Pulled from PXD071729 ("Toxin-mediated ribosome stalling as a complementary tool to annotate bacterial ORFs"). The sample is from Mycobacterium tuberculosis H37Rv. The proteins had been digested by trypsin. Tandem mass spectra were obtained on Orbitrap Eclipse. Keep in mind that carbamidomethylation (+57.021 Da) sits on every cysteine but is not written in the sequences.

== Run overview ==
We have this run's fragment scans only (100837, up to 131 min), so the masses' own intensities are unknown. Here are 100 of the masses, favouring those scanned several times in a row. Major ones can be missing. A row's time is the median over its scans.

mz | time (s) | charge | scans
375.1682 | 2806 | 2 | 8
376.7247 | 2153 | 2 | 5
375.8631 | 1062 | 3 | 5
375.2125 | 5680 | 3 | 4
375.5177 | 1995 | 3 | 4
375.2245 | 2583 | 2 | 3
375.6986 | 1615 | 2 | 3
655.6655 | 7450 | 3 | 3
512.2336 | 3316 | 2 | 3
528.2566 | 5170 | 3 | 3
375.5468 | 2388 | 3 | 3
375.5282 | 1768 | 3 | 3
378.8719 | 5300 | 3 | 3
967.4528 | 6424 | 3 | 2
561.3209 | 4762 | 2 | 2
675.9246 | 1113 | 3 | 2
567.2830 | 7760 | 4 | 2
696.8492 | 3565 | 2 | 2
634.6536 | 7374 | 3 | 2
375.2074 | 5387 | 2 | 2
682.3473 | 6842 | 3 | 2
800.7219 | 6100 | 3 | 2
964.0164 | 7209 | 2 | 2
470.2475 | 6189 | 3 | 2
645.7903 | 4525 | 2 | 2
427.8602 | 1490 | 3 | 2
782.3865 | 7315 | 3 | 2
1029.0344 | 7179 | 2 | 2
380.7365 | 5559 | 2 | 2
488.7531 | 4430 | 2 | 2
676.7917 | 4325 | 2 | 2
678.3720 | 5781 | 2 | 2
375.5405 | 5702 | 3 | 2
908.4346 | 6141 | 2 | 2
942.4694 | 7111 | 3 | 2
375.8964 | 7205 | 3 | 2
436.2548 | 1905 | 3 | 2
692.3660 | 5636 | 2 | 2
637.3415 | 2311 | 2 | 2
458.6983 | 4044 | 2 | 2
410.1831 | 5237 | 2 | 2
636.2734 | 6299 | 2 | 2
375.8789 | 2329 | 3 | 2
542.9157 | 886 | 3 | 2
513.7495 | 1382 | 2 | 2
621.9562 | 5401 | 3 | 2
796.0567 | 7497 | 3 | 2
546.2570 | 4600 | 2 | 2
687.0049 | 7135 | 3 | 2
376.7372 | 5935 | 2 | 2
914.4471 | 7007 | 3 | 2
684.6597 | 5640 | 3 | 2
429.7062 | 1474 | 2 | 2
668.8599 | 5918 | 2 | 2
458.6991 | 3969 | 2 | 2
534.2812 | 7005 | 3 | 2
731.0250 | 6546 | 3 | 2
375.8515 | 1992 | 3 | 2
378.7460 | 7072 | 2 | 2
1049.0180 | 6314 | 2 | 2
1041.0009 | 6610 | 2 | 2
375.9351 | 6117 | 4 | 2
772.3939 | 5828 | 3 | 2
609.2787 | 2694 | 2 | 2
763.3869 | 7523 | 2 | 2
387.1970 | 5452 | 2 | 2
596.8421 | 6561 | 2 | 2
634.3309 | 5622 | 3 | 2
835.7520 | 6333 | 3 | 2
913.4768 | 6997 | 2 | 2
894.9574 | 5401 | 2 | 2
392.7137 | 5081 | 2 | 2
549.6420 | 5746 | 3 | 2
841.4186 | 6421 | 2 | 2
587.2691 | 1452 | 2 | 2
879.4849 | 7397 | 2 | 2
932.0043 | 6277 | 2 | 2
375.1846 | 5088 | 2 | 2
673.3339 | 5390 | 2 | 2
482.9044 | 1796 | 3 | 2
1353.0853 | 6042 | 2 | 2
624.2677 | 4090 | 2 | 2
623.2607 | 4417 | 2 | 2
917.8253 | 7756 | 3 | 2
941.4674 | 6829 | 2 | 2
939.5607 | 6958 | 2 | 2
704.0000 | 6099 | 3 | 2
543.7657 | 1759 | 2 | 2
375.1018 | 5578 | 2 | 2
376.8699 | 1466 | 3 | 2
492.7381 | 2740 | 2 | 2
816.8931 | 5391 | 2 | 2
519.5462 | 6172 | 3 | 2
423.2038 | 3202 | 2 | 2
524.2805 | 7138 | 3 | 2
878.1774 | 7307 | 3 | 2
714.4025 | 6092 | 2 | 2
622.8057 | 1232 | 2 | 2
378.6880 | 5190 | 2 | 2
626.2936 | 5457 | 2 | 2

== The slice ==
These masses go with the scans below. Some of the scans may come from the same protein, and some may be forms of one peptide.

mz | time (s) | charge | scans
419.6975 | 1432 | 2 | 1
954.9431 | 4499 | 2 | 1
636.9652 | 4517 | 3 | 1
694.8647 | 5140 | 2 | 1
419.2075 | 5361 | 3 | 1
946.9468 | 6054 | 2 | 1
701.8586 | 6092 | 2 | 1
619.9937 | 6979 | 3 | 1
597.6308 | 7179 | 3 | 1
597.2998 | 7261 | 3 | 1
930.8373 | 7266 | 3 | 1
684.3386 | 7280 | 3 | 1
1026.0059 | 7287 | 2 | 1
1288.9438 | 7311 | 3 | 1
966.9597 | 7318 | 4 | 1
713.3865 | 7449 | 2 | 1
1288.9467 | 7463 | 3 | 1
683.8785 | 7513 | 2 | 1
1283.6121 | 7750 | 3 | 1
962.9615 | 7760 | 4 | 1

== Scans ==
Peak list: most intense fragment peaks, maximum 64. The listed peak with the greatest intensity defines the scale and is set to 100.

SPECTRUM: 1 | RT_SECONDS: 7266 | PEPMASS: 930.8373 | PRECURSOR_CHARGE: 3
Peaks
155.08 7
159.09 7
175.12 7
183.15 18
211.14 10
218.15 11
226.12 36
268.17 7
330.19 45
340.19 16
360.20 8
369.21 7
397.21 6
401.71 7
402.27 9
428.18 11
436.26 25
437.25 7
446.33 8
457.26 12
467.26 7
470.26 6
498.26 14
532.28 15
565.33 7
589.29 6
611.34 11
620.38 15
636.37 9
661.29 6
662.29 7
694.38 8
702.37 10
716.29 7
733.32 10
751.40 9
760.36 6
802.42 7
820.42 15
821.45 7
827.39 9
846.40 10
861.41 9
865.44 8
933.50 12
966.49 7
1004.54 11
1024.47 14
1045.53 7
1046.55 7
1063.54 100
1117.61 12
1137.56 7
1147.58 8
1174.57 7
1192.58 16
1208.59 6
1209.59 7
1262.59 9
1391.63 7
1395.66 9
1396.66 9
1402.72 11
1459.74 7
Proposed peptide: LAPQPIPESALLTGPLEPTNDAYAIAK (0.99)
Marked peaks: y2 (218.15) | int(GPL) (268.17) | int(IPE) (340.19) | int(LTGP) (369.21) | int(GPLE) (397.21) | y4 (402.27) | int(PTND) (428.18) | int(PQPI) (436.26) | int(PESAL) (498.26) | y10++ (532.28) | y5 (565.33) | int(PESALL) (611.34) | b6 (620.38) | y6 (636.37) | y7 (751.40) | y8 (865.44) | b9 (933.50) | y9 (966.49) | b10 (1004.54) | y10-H2O (1045.53) | y10 (1063.54) | b11 (1117.61) | y11-H2O (1174.57) | y11 (1192.58) | y13 (1402.72) | y14 (1459.74)

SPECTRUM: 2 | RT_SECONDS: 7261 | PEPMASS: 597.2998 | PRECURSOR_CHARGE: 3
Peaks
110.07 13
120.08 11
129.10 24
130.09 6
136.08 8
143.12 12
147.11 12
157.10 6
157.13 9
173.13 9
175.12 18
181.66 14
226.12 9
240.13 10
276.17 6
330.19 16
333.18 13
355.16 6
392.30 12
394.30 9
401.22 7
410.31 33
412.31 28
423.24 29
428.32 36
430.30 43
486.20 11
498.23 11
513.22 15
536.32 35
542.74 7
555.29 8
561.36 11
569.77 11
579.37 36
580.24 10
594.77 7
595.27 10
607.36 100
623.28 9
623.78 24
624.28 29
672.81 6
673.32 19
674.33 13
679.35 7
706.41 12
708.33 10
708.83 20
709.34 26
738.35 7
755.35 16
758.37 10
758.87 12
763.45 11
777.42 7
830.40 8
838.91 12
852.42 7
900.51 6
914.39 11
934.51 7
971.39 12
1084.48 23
Proposed peptide: LPSEHEYGNGVAIFTR (0.99)
Marked peaks: immonium H (110.07) | immonium F (120.08) | immonium Y (136.08) | y1 (175.12) | y2 (276.17) | y3 (423.24) | y4 (536.32) | b10++ (542.74) | int(PSEHE) (580.24) | y5 (607.36) | y6 (706.41) | y13-NH3++ (738.35) | y7 (763.45) | y15-NH3++ (830.40) | y15++ (838.91) | y9 (934.51) | b10 (1084.48)

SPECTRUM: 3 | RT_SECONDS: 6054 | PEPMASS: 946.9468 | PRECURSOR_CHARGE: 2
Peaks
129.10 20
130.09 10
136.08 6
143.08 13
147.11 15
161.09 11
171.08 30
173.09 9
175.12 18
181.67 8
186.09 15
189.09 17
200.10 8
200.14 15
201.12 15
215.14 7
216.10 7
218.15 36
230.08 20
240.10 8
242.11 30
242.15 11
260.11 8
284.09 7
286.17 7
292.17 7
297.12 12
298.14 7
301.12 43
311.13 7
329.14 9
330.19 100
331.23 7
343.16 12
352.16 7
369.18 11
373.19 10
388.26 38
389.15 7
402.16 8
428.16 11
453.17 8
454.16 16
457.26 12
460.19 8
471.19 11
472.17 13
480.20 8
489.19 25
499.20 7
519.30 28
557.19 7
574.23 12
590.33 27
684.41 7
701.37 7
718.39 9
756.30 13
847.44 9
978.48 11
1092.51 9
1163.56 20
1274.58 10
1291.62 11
Proposed peptide: STANDIQANMEQAMGIAK (0.99)
Marked peaks: y1-H2O (129.10) | y1-NH3 (130.09) | y1 (147.11) | a2 (161.09) | b2-H2O (171.08) | int(TA) (173.09) | int(AN) (186.09) | b2 (189.09) | int(QA) (200.10) | y2-H2O (200.14) | y2-NH3 (201.12) | y2 (218.15) | int(ND) (230.08) | b3-H2O (242.11) | int(IQ) (242.15) | int(AMG) (260.11) | int(AND) (301.12) | int(EQA-H2O) (311.13) | int(EQA) (329.14) | y3 (331.23) | int(NDI) (343.16) | int(AMGI) (373.19) | y4 (388.26) | int(MEQ) (389.15) | int(TAND) (402.16) | int(MEQA) (460.19) | b5-H2O (471.19) | b5-NH3 (472.17) | b5 (489.19) | y5 (519.30) | y6 (590.33) | y7-NH3 (701.37) | y7 (718.39) | y8 (847.44) | y9 (978.48) | y10 (1092.51) | y11 (1163.56) | y12 (1291.62)

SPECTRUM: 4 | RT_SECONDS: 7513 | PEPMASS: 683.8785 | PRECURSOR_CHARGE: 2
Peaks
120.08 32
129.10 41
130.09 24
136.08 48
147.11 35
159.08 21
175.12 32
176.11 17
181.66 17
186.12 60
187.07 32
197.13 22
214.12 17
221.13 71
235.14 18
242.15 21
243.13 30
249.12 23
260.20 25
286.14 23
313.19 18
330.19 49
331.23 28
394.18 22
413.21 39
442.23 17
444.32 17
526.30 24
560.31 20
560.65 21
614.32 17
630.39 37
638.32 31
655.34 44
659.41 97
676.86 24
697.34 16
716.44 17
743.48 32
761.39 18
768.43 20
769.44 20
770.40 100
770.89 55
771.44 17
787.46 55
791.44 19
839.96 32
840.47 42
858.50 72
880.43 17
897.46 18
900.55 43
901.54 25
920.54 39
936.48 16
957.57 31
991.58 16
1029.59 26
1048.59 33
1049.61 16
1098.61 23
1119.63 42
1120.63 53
Proposed peptide: TFAGAGFTNLLVR (0.60)
Marked peaks: immonium F (120.08) | y1 (175.12) | a2 (221.13) | b2 (249.12) | y8-H2O (901.54) | y10-H2O (1029.59)

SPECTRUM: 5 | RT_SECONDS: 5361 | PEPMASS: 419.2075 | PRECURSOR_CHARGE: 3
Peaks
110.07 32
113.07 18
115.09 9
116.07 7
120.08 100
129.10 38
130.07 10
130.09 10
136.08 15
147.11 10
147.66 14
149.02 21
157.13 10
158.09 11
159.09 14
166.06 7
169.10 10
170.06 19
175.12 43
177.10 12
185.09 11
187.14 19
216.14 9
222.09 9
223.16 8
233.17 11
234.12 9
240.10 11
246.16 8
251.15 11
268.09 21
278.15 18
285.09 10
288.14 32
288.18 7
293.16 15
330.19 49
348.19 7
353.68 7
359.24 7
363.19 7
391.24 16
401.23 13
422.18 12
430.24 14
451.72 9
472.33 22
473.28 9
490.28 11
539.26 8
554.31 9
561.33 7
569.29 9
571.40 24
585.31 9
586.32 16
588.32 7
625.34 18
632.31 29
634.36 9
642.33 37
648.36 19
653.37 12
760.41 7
Proposed peptide: WDPSKPDGTPR (0.90)
Marked peaks: y1-NH3 (158.09) | immonium W (159.09) | y1 (175.12) | y4 (430.24) | y6 (642.33)

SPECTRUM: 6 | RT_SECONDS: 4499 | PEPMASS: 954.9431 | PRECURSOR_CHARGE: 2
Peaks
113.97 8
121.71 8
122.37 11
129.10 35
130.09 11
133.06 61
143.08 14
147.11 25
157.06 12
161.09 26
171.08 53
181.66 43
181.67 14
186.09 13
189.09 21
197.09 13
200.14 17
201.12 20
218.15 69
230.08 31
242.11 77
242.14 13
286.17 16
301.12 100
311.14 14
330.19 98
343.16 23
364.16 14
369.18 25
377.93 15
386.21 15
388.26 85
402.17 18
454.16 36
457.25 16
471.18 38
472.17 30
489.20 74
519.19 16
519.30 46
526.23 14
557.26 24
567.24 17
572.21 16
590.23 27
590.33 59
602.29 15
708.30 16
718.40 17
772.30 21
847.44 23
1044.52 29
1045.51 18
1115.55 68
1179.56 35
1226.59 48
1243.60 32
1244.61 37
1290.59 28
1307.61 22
Against scan 3, the neutral mass is about 15.99 Da heavier. Recurring here: scan 3's b5, y1, y2, y4, y5, y6, y7 and y8. Moved by the same mass: that scan's y11 to 1179.56, y12 to 1307.61.
Proposed peptide: STANDIQANM(+15.99)EQAMGIAK (0.99)
Marked peaks: y1-H2O (129.10) | y1-NH3 (130.09) | y1 (147.11) | a2 (161.09) | b2-H2O (171.08) | int(AN) (186.09) | b2 (189.09) | y2-H2O (200.14) | y2-NH3 (201.12) | y2 (218.15) | int(ND) (230.08) | b3-H2O (242.11) | int(AND) (301.12) | int(NDI) (343.16) | y4 (388.26) | int(TAND) (402.17) | b5-H2O (471.18) | b5-NH3 (472.17) | b5 (489.20) | int(NM(+15.99)EQ) (519.19) | y5 (519.30) | y6 (590.33) | b6 (602.29) | y7 (718.40) | y8 (847.44) | y10-CH4SO (1044.52) | y11-CH4SO (1115.55) | y11 (1179.56) | y12-NH3 (1290.59) | y12 (1307.61)

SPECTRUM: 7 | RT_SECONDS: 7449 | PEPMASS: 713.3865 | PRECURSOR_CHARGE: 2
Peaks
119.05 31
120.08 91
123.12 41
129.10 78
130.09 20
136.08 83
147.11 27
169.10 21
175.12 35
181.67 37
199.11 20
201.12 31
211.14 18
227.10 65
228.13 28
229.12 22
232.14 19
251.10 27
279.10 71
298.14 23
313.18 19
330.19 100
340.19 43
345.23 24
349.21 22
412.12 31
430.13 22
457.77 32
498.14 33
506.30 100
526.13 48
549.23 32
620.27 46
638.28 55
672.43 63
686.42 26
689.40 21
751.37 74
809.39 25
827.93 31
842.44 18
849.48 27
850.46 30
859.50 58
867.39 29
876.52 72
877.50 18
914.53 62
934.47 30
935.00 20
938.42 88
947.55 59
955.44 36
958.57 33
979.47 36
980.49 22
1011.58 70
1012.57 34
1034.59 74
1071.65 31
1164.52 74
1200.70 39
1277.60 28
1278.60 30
Proposed peptide: YDLSAGFPLLTTK (0.99)
Marked peaks: immonium F (120.08) | y1-H2O (129.10) | y1-NH3 (130.09) | immonium Y (136.08) | y1 (147.11) | a2 (251.10) | b2 (279.10) | y3 (349.21) | y6 (672.43) | y8-NH3 (859.50) | y8 (876.52) | y9 (947.55) | y10 (1034.59)

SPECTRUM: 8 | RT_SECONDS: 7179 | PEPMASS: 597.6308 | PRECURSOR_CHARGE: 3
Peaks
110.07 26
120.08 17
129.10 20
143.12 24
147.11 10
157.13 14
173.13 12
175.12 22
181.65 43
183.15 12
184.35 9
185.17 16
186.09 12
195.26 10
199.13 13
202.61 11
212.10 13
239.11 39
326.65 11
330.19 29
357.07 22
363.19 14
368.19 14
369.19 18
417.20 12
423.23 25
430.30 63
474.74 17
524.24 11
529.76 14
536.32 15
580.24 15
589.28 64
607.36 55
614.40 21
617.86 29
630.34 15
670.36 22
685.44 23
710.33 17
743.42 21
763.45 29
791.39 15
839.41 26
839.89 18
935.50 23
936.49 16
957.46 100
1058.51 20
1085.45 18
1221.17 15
Compared with scan 2, this peptide measures about 0.99 Da heavier. The peaks in common include that scan's y1, y3, y4, y5 and y7. Moved by the same mass, divided by the ion's charge: that scan's b10 to 1085.45, y9 to 935.50, y15++ to 839.41.
Proposed peptide: LPSEHEYGN(+0.98)GVAIFTR (0.95)
Marked peaks: immonium H (110.07) | immonium F (120.08) | y1 (175.12) | a2 (183.15) | y3 (423.23) | y4 (536.32) | y5 (607.36) | y7 (763.45) | y15++ (839.41) | y9 (935.50) | b10 (1085.45)

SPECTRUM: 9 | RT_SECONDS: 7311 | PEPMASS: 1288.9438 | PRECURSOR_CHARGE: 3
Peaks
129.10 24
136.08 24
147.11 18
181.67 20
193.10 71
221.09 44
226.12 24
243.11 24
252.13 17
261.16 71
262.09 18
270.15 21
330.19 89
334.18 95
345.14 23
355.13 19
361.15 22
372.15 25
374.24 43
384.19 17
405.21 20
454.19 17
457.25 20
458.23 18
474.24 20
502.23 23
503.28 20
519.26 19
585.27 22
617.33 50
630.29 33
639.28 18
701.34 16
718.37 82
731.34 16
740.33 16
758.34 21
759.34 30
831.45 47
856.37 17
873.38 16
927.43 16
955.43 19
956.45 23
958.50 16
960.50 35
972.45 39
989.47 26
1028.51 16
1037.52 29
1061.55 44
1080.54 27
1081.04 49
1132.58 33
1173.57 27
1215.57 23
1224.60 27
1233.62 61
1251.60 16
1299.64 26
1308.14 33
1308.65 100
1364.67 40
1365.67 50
Proposed peptide: GYLANQENVM(+15.99)NPATWSGTGVVASHMTATEITNELNK (0.99)
Marked peaks: y1-H2O (129.10) | immonium Y (136.08) | y1 (147.11) | a2 (193.10) | b2 (221.09) | int(NQ) (243.11) | int(PAT-H2O) (252.13) | y2 (261.16) | int(M(+15.99)N) (262.09) | int(PAT) (270.15) | b3 (334.18) | int(TNE) (345.14) | int(NVM(+15.99)) (361.15) | int(NQE) (372.15) | y3 (374.24) | int(NPAT) (384.19) | b4 (405.21) | int(EITN) (458.23) | b5-NH3 (502.23) | y4 (503.28) | y5 (617.33) | b6-NH3 (630.29) | y6-NH3 (701.34) | y6 (718.37) | b7-H2O (758.34) | b7-NH3 (759.34) | y7 (831.45) | b8-NH3 (873.38) | y8 (960.50) | b9-NH3 (972.45) | b9 (989.47) | y20-NH3++ (1028.51) | y9 (1061.55) | y21++ (1080.54) | y21++ iso1 (1081.04) | y10 (1132.58) | y22++ (1173.57) | y11 (1233.62) | y25-NH3++ (1299.64) | y25++ (1308.14) | y25++ iso1 (1308.65) | y12 (1364.67) | y12 iso1 (1365.67)

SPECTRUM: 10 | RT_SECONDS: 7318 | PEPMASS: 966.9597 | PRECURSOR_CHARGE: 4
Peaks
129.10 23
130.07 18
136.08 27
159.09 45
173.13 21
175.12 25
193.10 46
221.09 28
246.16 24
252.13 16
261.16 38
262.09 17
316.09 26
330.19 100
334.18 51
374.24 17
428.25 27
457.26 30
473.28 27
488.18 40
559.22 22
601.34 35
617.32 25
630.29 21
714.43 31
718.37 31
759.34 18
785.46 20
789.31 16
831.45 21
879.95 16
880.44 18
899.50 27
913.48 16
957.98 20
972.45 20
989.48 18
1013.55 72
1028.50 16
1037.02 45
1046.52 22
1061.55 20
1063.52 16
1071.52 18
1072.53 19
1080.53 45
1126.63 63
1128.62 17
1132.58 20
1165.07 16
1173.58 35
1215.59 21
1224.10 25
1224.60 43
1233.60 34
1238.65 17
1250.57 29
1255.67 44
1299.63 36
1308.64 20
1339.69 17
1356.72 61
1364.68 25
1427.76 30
The same neutral mass as scan 9, in a different charge state and at about the same time. Shared peaks include that scan's y5, y6, y7, y9, y10, y12, y21++ and y22++.
Proposed peptide: GYLANQENVM(+15.99)NPATWSGTGVVASHMTATEITNELNK (0.99)
Marked peaks: y1-H2O (129.10) | immonium Y (136.08) | immonium W (159.09) | a2 (193.10) | b2 (221.09) | y2 (261.16) | int(M(+15.99)N) (262.09) | b3 (334.18) | y3 (374.24) | y5 (617.32) | b6-NH3 (630.29) | y6 (718.37) | b7-NH3 (759.34) | y7 (831.45) | y16++ (879.95) | y18++ (957.98) | b9-NH3 (972.45) | b9 (989.48) | y20-NH3++ (1028.50) | y20++ (1037.02) | y9 (1061.55) | y21-H2O++ (1071.52) | y21++ (1080.53) | y10 (1132.58) | y22-NH3++ (1165.07) | y22++ (1173.58) | y34+++ (1215.59) | y23++ (1224.10) | y23++ iso1 (1224.60) | b11 (1250.57) | y25-NH3++ (1299.63) | y12 (1364.68)

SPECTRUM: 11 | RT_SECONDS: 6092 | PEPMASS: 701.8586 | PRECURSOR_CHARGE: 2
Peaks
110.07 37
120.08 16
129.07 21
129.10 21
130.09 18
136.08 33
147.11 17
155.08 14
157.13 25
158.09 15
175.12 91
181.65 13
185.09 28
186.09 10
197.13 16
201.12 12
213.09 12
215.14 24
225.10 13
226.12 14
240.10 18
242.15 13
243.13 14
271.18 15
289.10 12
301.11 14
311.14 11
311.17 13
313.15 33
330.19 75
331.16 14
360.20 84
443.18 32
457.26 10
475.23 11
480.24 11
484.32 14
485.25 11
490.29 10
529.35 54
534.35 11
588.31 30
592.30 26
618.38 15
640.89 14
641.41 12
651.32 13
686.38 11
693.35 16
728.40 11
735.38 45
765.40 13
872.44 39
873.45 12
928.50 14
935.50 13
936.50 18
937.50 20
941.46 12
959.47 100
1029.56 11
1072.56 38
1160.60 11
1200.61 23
Proposed peptide: TTQISHFIDGQR (0.99)
Marked peaks: immonium H (110.07) | immonium F (120.08) | y1-NH3 (158.09) | y1 (175.12) | b2-H2O (185.09) | int(GQ) (186.09) | int(IS) (201.12) | int(SH) (225.10) | int(QI) (242.15) | int(DGQ) (301.11) | b3-H2O (313.15) | b3 (331.16) | y3 (360.20) | y4 (475.23) | y8++ (480.24) | int(ISHF) (485.25) | y5 (588.31) | y10-NH3++ (592.30) | y11++ (651.32) | prec-NH3++ (693.35) | y6 (735.38) | y7 (872.44) | b8 (928.50) | y8-H2O (941.46) | y8 (959.47) | y9 (1072.56) | y10 (1200.61)

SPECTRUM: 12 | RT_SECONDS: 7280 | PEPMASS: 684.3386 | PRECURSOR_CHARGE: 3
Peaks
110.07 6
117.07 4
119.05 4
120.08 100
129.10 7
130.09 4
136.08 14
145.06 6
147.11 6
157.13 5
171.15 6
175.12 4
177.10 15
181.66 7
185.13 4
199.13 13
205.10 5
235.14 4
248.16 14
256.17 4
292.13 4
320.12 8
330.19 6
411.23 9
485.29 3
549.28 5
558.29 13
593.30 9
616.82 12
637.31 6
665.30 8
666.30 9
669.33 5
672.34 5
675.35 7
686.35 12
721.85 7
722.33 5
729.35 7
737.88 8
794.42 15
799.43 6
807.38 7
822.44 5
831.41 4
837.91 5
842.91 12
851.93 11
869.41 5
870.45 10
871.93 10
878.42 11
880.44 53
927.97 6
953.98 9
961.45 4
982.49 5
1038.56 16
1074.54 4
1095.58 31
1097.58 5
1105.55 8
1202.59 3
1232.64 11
Proposed peptide: SGFGDLNQHGPAAIQFYTK (0.99)
Marked peaks: immonium H (110.07) | a2 (117.07) | immonium F (120.08) | y1-H2O (129.10) | y1-NH3 (130.09) | immonium Y (136.08) | b2 (145.06) | y1 (147.11) | int(AI-CO) (157.13) | int(GF-CO) (177.10) | int(AI) (185.13) | int(GF) (205.10) | y2 (248.16) | int(AAI) (256.17) | b3 (292.13) | int(FGD) (320.12) | y3 (411.23) | y4 (558.29) | y11++ (616.82) | y5-NH3 (669.33) | y12-NH3++ (672.34) | y5 (686.35) | y13++ (737.88) | y14++ (794.42) | y6 (799.43) | y15++ (851.93) | y16-NH3++ (871.93) | y16++ (880.44) | y17++ (953.98) | y18++ (982.49) | y9 (1038.56) | y10 (1095.58) | y11 (1232.64)

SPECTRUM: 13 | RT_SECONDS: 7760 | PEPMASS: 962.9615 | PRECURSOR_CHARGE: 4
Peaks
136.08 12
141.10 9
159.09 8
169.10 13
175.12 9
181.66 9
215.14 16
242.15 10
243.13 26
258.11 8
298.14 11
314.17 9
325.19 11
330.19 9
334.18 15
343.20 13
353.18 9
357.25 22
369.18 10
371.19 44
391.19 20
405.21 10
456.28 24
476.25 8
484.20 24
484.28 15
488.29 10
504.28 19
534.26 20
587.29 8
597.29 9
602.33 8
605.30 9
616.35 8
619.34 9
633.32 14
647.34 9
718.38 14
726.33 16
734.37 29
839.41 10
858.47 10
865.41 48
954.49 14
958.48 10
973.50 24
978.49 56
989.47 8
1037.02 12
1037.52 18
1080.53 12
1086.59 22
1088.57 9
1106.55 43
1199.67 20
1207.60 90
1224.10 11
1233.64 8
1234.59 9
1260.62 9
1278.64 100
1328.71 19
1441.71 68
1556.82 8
Against scan 9, the neutral mass is about 15.99 Da lighter. Recurring here: that scan's b3, b4, b9, y6, y11 and y21++.
Proposed peptide: GYLANQENVMNPATWSGTGVVASHMTATEITNELNK (0.60)
Marked peaks: immonium Y (136.08) | immonium W (159.09) | b3 (334.18) | b4 (405.21) | y6 (718.38) | b9 (989.47) | y20++ (1037.02) | y20++ iso1 (1037.52) | y21++ (1080.53) | y23++ (1224.10) | y11 (1233.64)

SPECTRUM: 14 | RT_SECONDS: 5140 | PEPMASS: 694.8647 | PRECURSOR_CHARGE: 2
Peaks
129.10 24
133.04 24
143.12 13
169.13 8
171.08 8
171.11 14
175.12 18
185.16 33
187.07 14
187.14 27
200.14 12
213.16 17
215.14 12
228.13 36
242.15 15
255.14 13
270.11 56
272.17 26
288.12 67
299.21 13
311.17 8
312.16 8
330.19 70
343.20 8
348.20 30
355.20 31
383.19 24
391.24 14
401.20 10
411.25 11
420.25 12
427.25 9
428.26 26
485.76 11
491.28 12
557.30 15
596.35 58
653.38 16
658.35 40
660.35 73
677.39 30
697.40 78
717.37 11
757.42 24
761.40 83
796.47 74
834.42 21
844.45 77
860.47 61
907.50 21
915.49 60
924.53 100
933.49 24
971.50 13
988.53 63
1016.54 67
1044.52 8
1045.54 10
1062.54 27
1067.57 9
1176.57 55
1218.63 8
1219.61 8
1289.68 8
Proposed peptide: ADTIQVTPQM(+15.99)LR (0.75) / VLCTASVTEGVPR (0.05)
Marked peaks (top candidate): y1 (175.12) | b2 (187.07) | b3-H2O (270.11) | b3 (288.12) | int(TIQ) (343.20) | b4-H2O (383.19) | b4 (401.20) | y8-H2O++ (485.76) | y5-CH4SO (596.35) | y5 (660.35) | y6-CH4SO (697.40) | y6 (761.40) | y7-CH4SO (796.47) | y7 (860.47) | y8-CH4SO (924.53) | y8-NH3 (971.50) | y8 (988.53)

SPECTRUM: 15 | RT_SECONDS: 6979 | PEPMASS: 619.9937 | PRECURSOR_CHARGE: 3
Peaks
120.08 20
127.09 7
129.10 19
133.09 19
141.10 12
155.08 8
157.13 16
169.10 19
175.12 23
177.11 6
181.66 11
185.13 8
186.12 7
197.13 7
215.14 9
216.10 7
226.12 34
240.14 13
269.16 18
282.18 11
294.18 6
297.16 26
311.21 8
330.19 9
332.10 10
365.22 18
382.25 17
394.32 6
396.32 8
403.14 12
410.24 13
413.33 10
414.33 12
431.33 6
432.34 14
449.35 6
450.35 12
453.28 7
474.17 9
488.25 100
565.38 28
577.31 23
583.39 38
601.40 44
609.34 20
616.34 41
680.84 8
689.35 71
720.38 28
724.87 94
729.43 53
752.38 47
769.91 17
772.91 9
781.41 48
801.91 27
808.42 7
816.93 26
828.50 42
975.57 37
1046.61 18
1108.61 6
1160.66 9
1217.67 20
Proposed peptide: AGPALACGNAFVLKPSER (0.99)
Marked peaks: immonium F (120.08) | int(GP-CO) (127.09) | int(PA-CO) (141.10) | int(GP) (155.08) | int(AL-CO) (157.13) | int(PA) (169.10) | y1 (175.12) | int(AL) (185.13) | b3 (226.12) | a4 (269.16) | int(PAL) (282.18) | b4 (297.16) | int(CGN) (332.10) | y6++ (365.22) | a5 (382.25) | int(ACGN) (403.14) | b5 (410.24) | y4 (488.25) | y16+++ (577.31) | y11++ (609.34) | y5 (616.34) | y12-NH3++ (680.84) | y12++ (689.35) | y13++ (724.87) | y6 (729.43) | y14-NH3++ (772.91) | y14++ (781.41) | y15-NH3++ (808.42) | y15++ (816.93) | y7 (828.50) | y8 (975.57) | y9 (1046.61) | y10 (1160.66) | y11 (1217.67)

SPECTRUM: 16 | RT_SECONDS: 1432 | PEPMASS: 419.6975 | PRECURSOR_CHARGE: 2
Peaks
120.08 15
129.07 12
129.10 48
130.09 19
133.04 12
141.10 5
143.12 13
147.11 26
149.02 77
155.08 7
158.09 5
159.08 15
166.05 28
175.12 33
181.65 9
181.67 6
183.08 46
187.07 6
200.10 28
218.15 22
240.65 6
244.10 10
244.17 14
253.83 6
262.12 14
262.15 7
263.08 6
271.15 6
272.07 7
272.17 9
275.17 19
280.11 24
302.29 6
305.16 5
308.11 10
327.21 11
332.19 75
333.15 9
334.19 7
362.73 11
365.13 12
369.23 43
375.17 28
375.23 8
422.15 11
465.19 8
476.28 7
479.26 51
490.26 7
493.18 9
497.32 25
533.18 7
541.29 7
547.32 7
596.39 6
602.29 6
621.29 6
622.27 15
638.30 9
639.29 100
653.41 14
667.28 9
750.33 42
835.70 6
Proposed peptide: AQCFGGAK (0.99)
Marked peaks: immonium F (120.08) | int(GA) (129.07) | y1-H2O (129.10) | y1-NH3 (130.09) | immonium C(cam) (133.04) | y1 (147.11) | b2-NH3 (183.08) | b2 (200.10) | y2 (218.15) | int(FGG) (262.12) | y3 (275.17) | int(CF-CO) (280.11) | int(CF) (308.11) | y4 (332.19) | int(FGGA) (333.15) | int(CFG) (365.13) | int(CFGG) (422.15) | y5 (479.26) | int(QCFG) (493.18) | y6-NH3 (622.27) | y6 (639.29) | y7-NH3 (750.33)

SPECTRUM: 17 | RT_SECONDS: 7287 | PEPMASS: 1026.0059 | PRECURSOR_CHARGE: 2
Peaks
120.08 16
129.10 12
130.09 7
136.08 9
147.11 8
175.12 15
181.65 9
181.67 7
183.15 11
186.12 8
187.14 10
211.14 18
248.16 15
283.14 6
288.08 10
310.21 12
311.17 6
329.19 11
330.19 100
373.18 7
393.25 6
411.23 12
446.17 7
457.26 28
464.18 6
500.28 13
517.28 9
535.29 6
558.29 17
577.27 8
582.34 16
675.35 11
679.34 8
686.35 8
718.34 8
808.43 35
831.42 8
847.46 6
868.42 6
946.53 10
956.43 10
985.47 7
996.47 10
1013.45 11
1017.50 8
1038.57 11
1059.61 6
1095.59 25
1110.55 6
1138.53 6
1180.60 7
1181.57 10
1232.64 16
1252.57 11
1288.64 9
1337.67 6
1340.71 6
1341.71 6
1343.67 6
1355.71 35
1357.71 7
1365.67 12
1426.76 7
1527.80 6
The same neutral mass as scan 12, in a different charge state and at about the same time. Recurring here: that scan's y1, y2, y3, y4, y5, y9, y10 and y11.
Proposed peptide: SGFGDLNQHGPAAIQFYTK (0.99)
Marked peaks: immonium F (120.08) | y1-H2O (129.10) | y1-NH3 (130.09) | immonium Y (136.08) | y1 (147.11) | y2 (248.16) | y3 (411.23) | b5-H2O (446.17) | b5 (464.18) | y4 (558.29) | b6 (577.27) | y5 (686.35) | b9 (956.43) | b10 (1013.45) | prec-NH3++ (1017.50) | y9 (1038.57) | y10 (1095.59) | y11 (1232.64) | b13 (1252.57) | a14 (1337.67) | y12-NH3 (1343.67) | b14 (1365.67)

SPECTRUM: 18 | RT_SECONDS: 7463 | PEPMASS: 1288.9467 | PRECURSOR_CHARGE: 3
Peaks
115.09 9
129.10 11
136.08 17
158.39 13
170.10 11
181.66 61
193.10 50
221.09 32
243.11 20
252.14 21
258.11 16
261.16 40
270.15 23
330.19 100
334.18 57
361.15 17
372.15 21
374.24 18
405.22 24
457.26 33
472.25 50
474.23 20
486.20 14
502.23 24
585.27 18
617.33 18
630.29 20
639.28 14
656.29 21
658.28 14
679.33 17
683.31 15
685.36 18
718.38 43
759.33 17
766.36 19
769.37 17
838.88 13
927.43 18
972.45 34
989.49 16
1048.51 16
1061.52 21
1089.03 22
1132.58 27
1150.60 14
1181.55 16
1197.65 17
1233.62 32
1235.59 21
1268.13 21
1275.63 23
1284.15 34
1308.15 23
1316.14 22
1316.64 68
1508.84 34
Proposed peptide: GYLANQENVM(+15.99)NPATWSGTGVVASHMTATEITNELNK (0.50) / GYLANQENVMNPATWSGTGVVASHM(+15.99)TATEITNELNK (0.40)
Marked peaks (top candidate): y1-H2O (129.10) | immonium Y (136.08) | a2 (193.10) | b2 (221.09) | int(PAT-H2O) (252.14) | y2 (261.16) | int(PAT) (270.15) | b3 (334.18) | int(NQE) (372.15) | y3 (374.24) | b4 (405.22) | int(NQEN) (486.20) | b5-NH3 (502.23) | y5 (617.33) | b6-NH3 (630.29) | y6 (718.38) | b7-NH3 (759.33) | b9-NH3 (972.45) | y10 (1132.58) | y11 (1233.62) | y25++ (1308.15)

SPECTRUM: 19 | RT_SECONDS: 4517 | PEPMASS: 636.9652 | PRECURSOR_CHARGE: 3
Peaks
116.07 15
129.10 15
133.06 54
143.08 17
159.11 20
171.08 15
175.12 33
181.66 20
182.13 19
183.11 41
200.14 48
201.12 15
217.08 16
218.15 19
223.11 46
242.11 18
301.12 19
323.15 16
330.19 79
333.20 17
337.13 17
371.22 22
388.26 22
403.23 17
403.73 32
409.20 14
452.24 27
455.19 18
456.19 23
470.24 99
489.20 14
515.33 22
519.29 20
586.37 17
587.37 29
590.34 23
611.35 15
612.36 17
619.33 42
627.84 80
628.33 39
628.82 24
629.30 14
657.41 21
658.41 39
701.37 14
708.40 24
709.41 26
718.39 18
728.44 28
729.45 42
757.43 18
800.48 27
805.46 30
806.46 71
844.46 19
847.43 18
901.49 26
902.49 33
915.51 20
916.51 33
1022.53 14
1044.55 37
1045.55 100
Same neutral mass as scan 6, at another charge and at about the same time. Shared peaks include scan 6's b5, y2, y4, y5, y6, y7 and y8.
Proposed peptide: STANDIQANM(+15.99)EQAMGIAK (0.90)
Marked peaks: y1-H2O (129.10) | b2-H2O (171.08) | y2-H2O (200.14) | y2-NH3 (201.12) | y2 (218.15) | b3-H2O (242.11) | y4 (388.26) | b5 (489.20) | y5 (519.29) | y6 (590.34) | y7-NH3 (701.37) | y7 (718.39) | y8 (847.43)
Looks chimeric with: QVEDAAAAGAVIR, charge 2, m/z 635.84; its peaks: y1 (175.12) | y5 (515.33) | y6 (586.37) | y7 (657.41) | y8 (728.44)

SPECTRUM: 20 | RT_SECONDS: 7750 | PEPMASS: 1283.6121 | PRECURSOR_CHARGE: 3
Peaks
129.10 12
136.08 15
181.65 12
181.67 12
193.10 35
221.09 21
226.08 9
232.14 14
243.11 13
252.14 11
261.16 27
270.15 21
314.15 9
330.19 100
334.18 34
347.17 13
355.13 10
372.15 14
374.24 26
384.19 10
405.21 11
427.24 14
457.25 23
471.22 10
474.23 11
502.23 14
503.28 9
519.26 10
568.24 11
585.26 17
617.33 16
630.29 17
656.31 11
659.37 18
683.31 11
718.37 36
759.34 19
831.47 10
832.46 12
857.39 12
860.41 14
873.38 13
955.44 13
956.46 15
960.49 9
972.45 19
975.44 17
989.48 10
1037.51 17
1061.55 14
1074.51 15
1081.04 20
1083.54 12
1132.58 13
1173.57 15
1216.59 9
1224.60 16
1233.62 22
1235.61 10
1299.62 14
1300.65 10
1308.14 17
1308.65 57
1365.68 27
Compared with scan 9, this peptide measures about 16.00 Da lighter. The peaks in common include scan 9's y6, y7, y8, y9, y10, y11, y22++ and y25++.
Proposed peptide: GYLANQENVMNPATWSGTGVVASHMTATEITNELNK (0.90)
Marked peaks: y1-H2O (129.10) | immonium Y (136.08) | a2 (193.10) | b2 (221.09) | int(NQ) (243.11) | int(PAT-H2O) (252.14) | y2 (261.16) | int(PAT) (270.15) | int(ANQ) (314.15) | b3 (334.18) | int(NQE) (372.15) | y3 (374.24) | int(NPAT) (384.19) | b4 (405.21) | int(QENV) (471.22) | b5-NH3 (502.23) | y4 (503.28) | b5 (519.26) | y5 (617.33) | b6-NH3 (630.29) | y6 (718.37) | b7-NH3 (759.34) | y7 (831.47) | b8-NH3 (873.38) | y8 (960.49) | b9-NH3 (972.45) | b9 (989.48) | y9 (1061.55) | y10 (1132.58) | y22++ (1173.57) | y11 (1233.62) | y25-NH3++ (1299.62) | y25++ (1308.14)

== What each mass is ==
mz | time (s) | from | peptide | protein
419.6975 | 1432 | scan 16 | AQCFGGAK | mmsA
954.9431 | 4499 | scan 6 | STANDIQANM(+15.99)EQAMGIAK | esxD
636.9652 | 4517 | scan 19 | STANDIQANM(+15.99)EQAMGIAK | esxD
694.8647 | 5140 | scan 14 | ADTIQVTPQM(+15.99)LR (uncertain) | esxD, if the peptide is right
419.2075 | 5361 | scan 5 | WDPSKPDGTPR | epiA
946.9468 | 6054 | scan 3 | STANDIQANMEQAMGIAK | esxD
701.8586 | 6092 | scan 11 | TTQISHFIDGQR | mmsA
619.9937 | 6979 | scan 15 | AGPALACGNAFVLKPSER | mmsA
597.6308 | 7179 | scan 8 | LPSEHEYGN(+0.98)GVAIFTR | mmsA
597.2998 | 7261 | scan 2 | LPSEHEYGNGVAIFTR | mmsA
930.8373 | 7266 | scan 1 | LAPQPIPESALLTGPLEPTNDAYAIAK | epiA
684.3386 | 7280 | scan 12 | SGFGDLNQHGPAAIQFYTK | mmsA
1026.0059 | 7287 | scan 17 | SGFGDLNQHGPAAIQFYTK | mmsA
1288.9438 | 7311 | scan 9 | GYLANQENVM(+15.99)NPATWSGTGVVASHMTATEITNELNK | esxD
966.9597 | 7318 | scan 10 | GYLANQENVM(+15.99)NPATWSGTGVVASHMTATEITNELNK | esxD
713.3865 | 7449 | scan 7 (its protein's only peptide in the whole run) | YDLSAGFPLLTTK | thyA (rests on one peptide)
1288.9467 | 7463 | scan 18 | GYLANQENVM(+15.99)NPATWSGTGVVASHMTATEITNELNK (site uncertain) | esxD
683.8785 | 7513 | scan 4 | TFAGAGFTNLLVR (uncertain) | epiA, if the peptide is right
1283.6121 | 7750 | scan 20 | GYLANQENVMNPATWSGTGVVASHMTATEITNELNK | esxD
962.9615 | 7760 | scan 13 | GYLANQENVMNPATWSGTGVVASHMTATEITNELNK (uncertain) | esxD, if the peptide is right

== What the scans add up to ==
- Scans 1 and 5: 2 peptides of GDP-L-fucose synthase (epiA, P71791). These scans cover residues 124-150 and 273-283 of its 322 residues. Scan 4 may belong here too.
- Scans 2, 8, 11, 12, 15, 16 and 17: 5 peptides of methylmalonate-semialdehyde dehydrogenase (CoA acylating) (mmsA, O53816). These scans cover residues 2-13, 161-178, 245-252, 415-430 and 468-486 of its 510 residues.
- Scans 3, 6, 9, 10, 18, 19 and 20: 2 peptides of ESAT-6-like protein EsxD (esxD, O05453). These scans cover residues 14-67 of its 107 residues. Scans 13 and 14 may belong here too.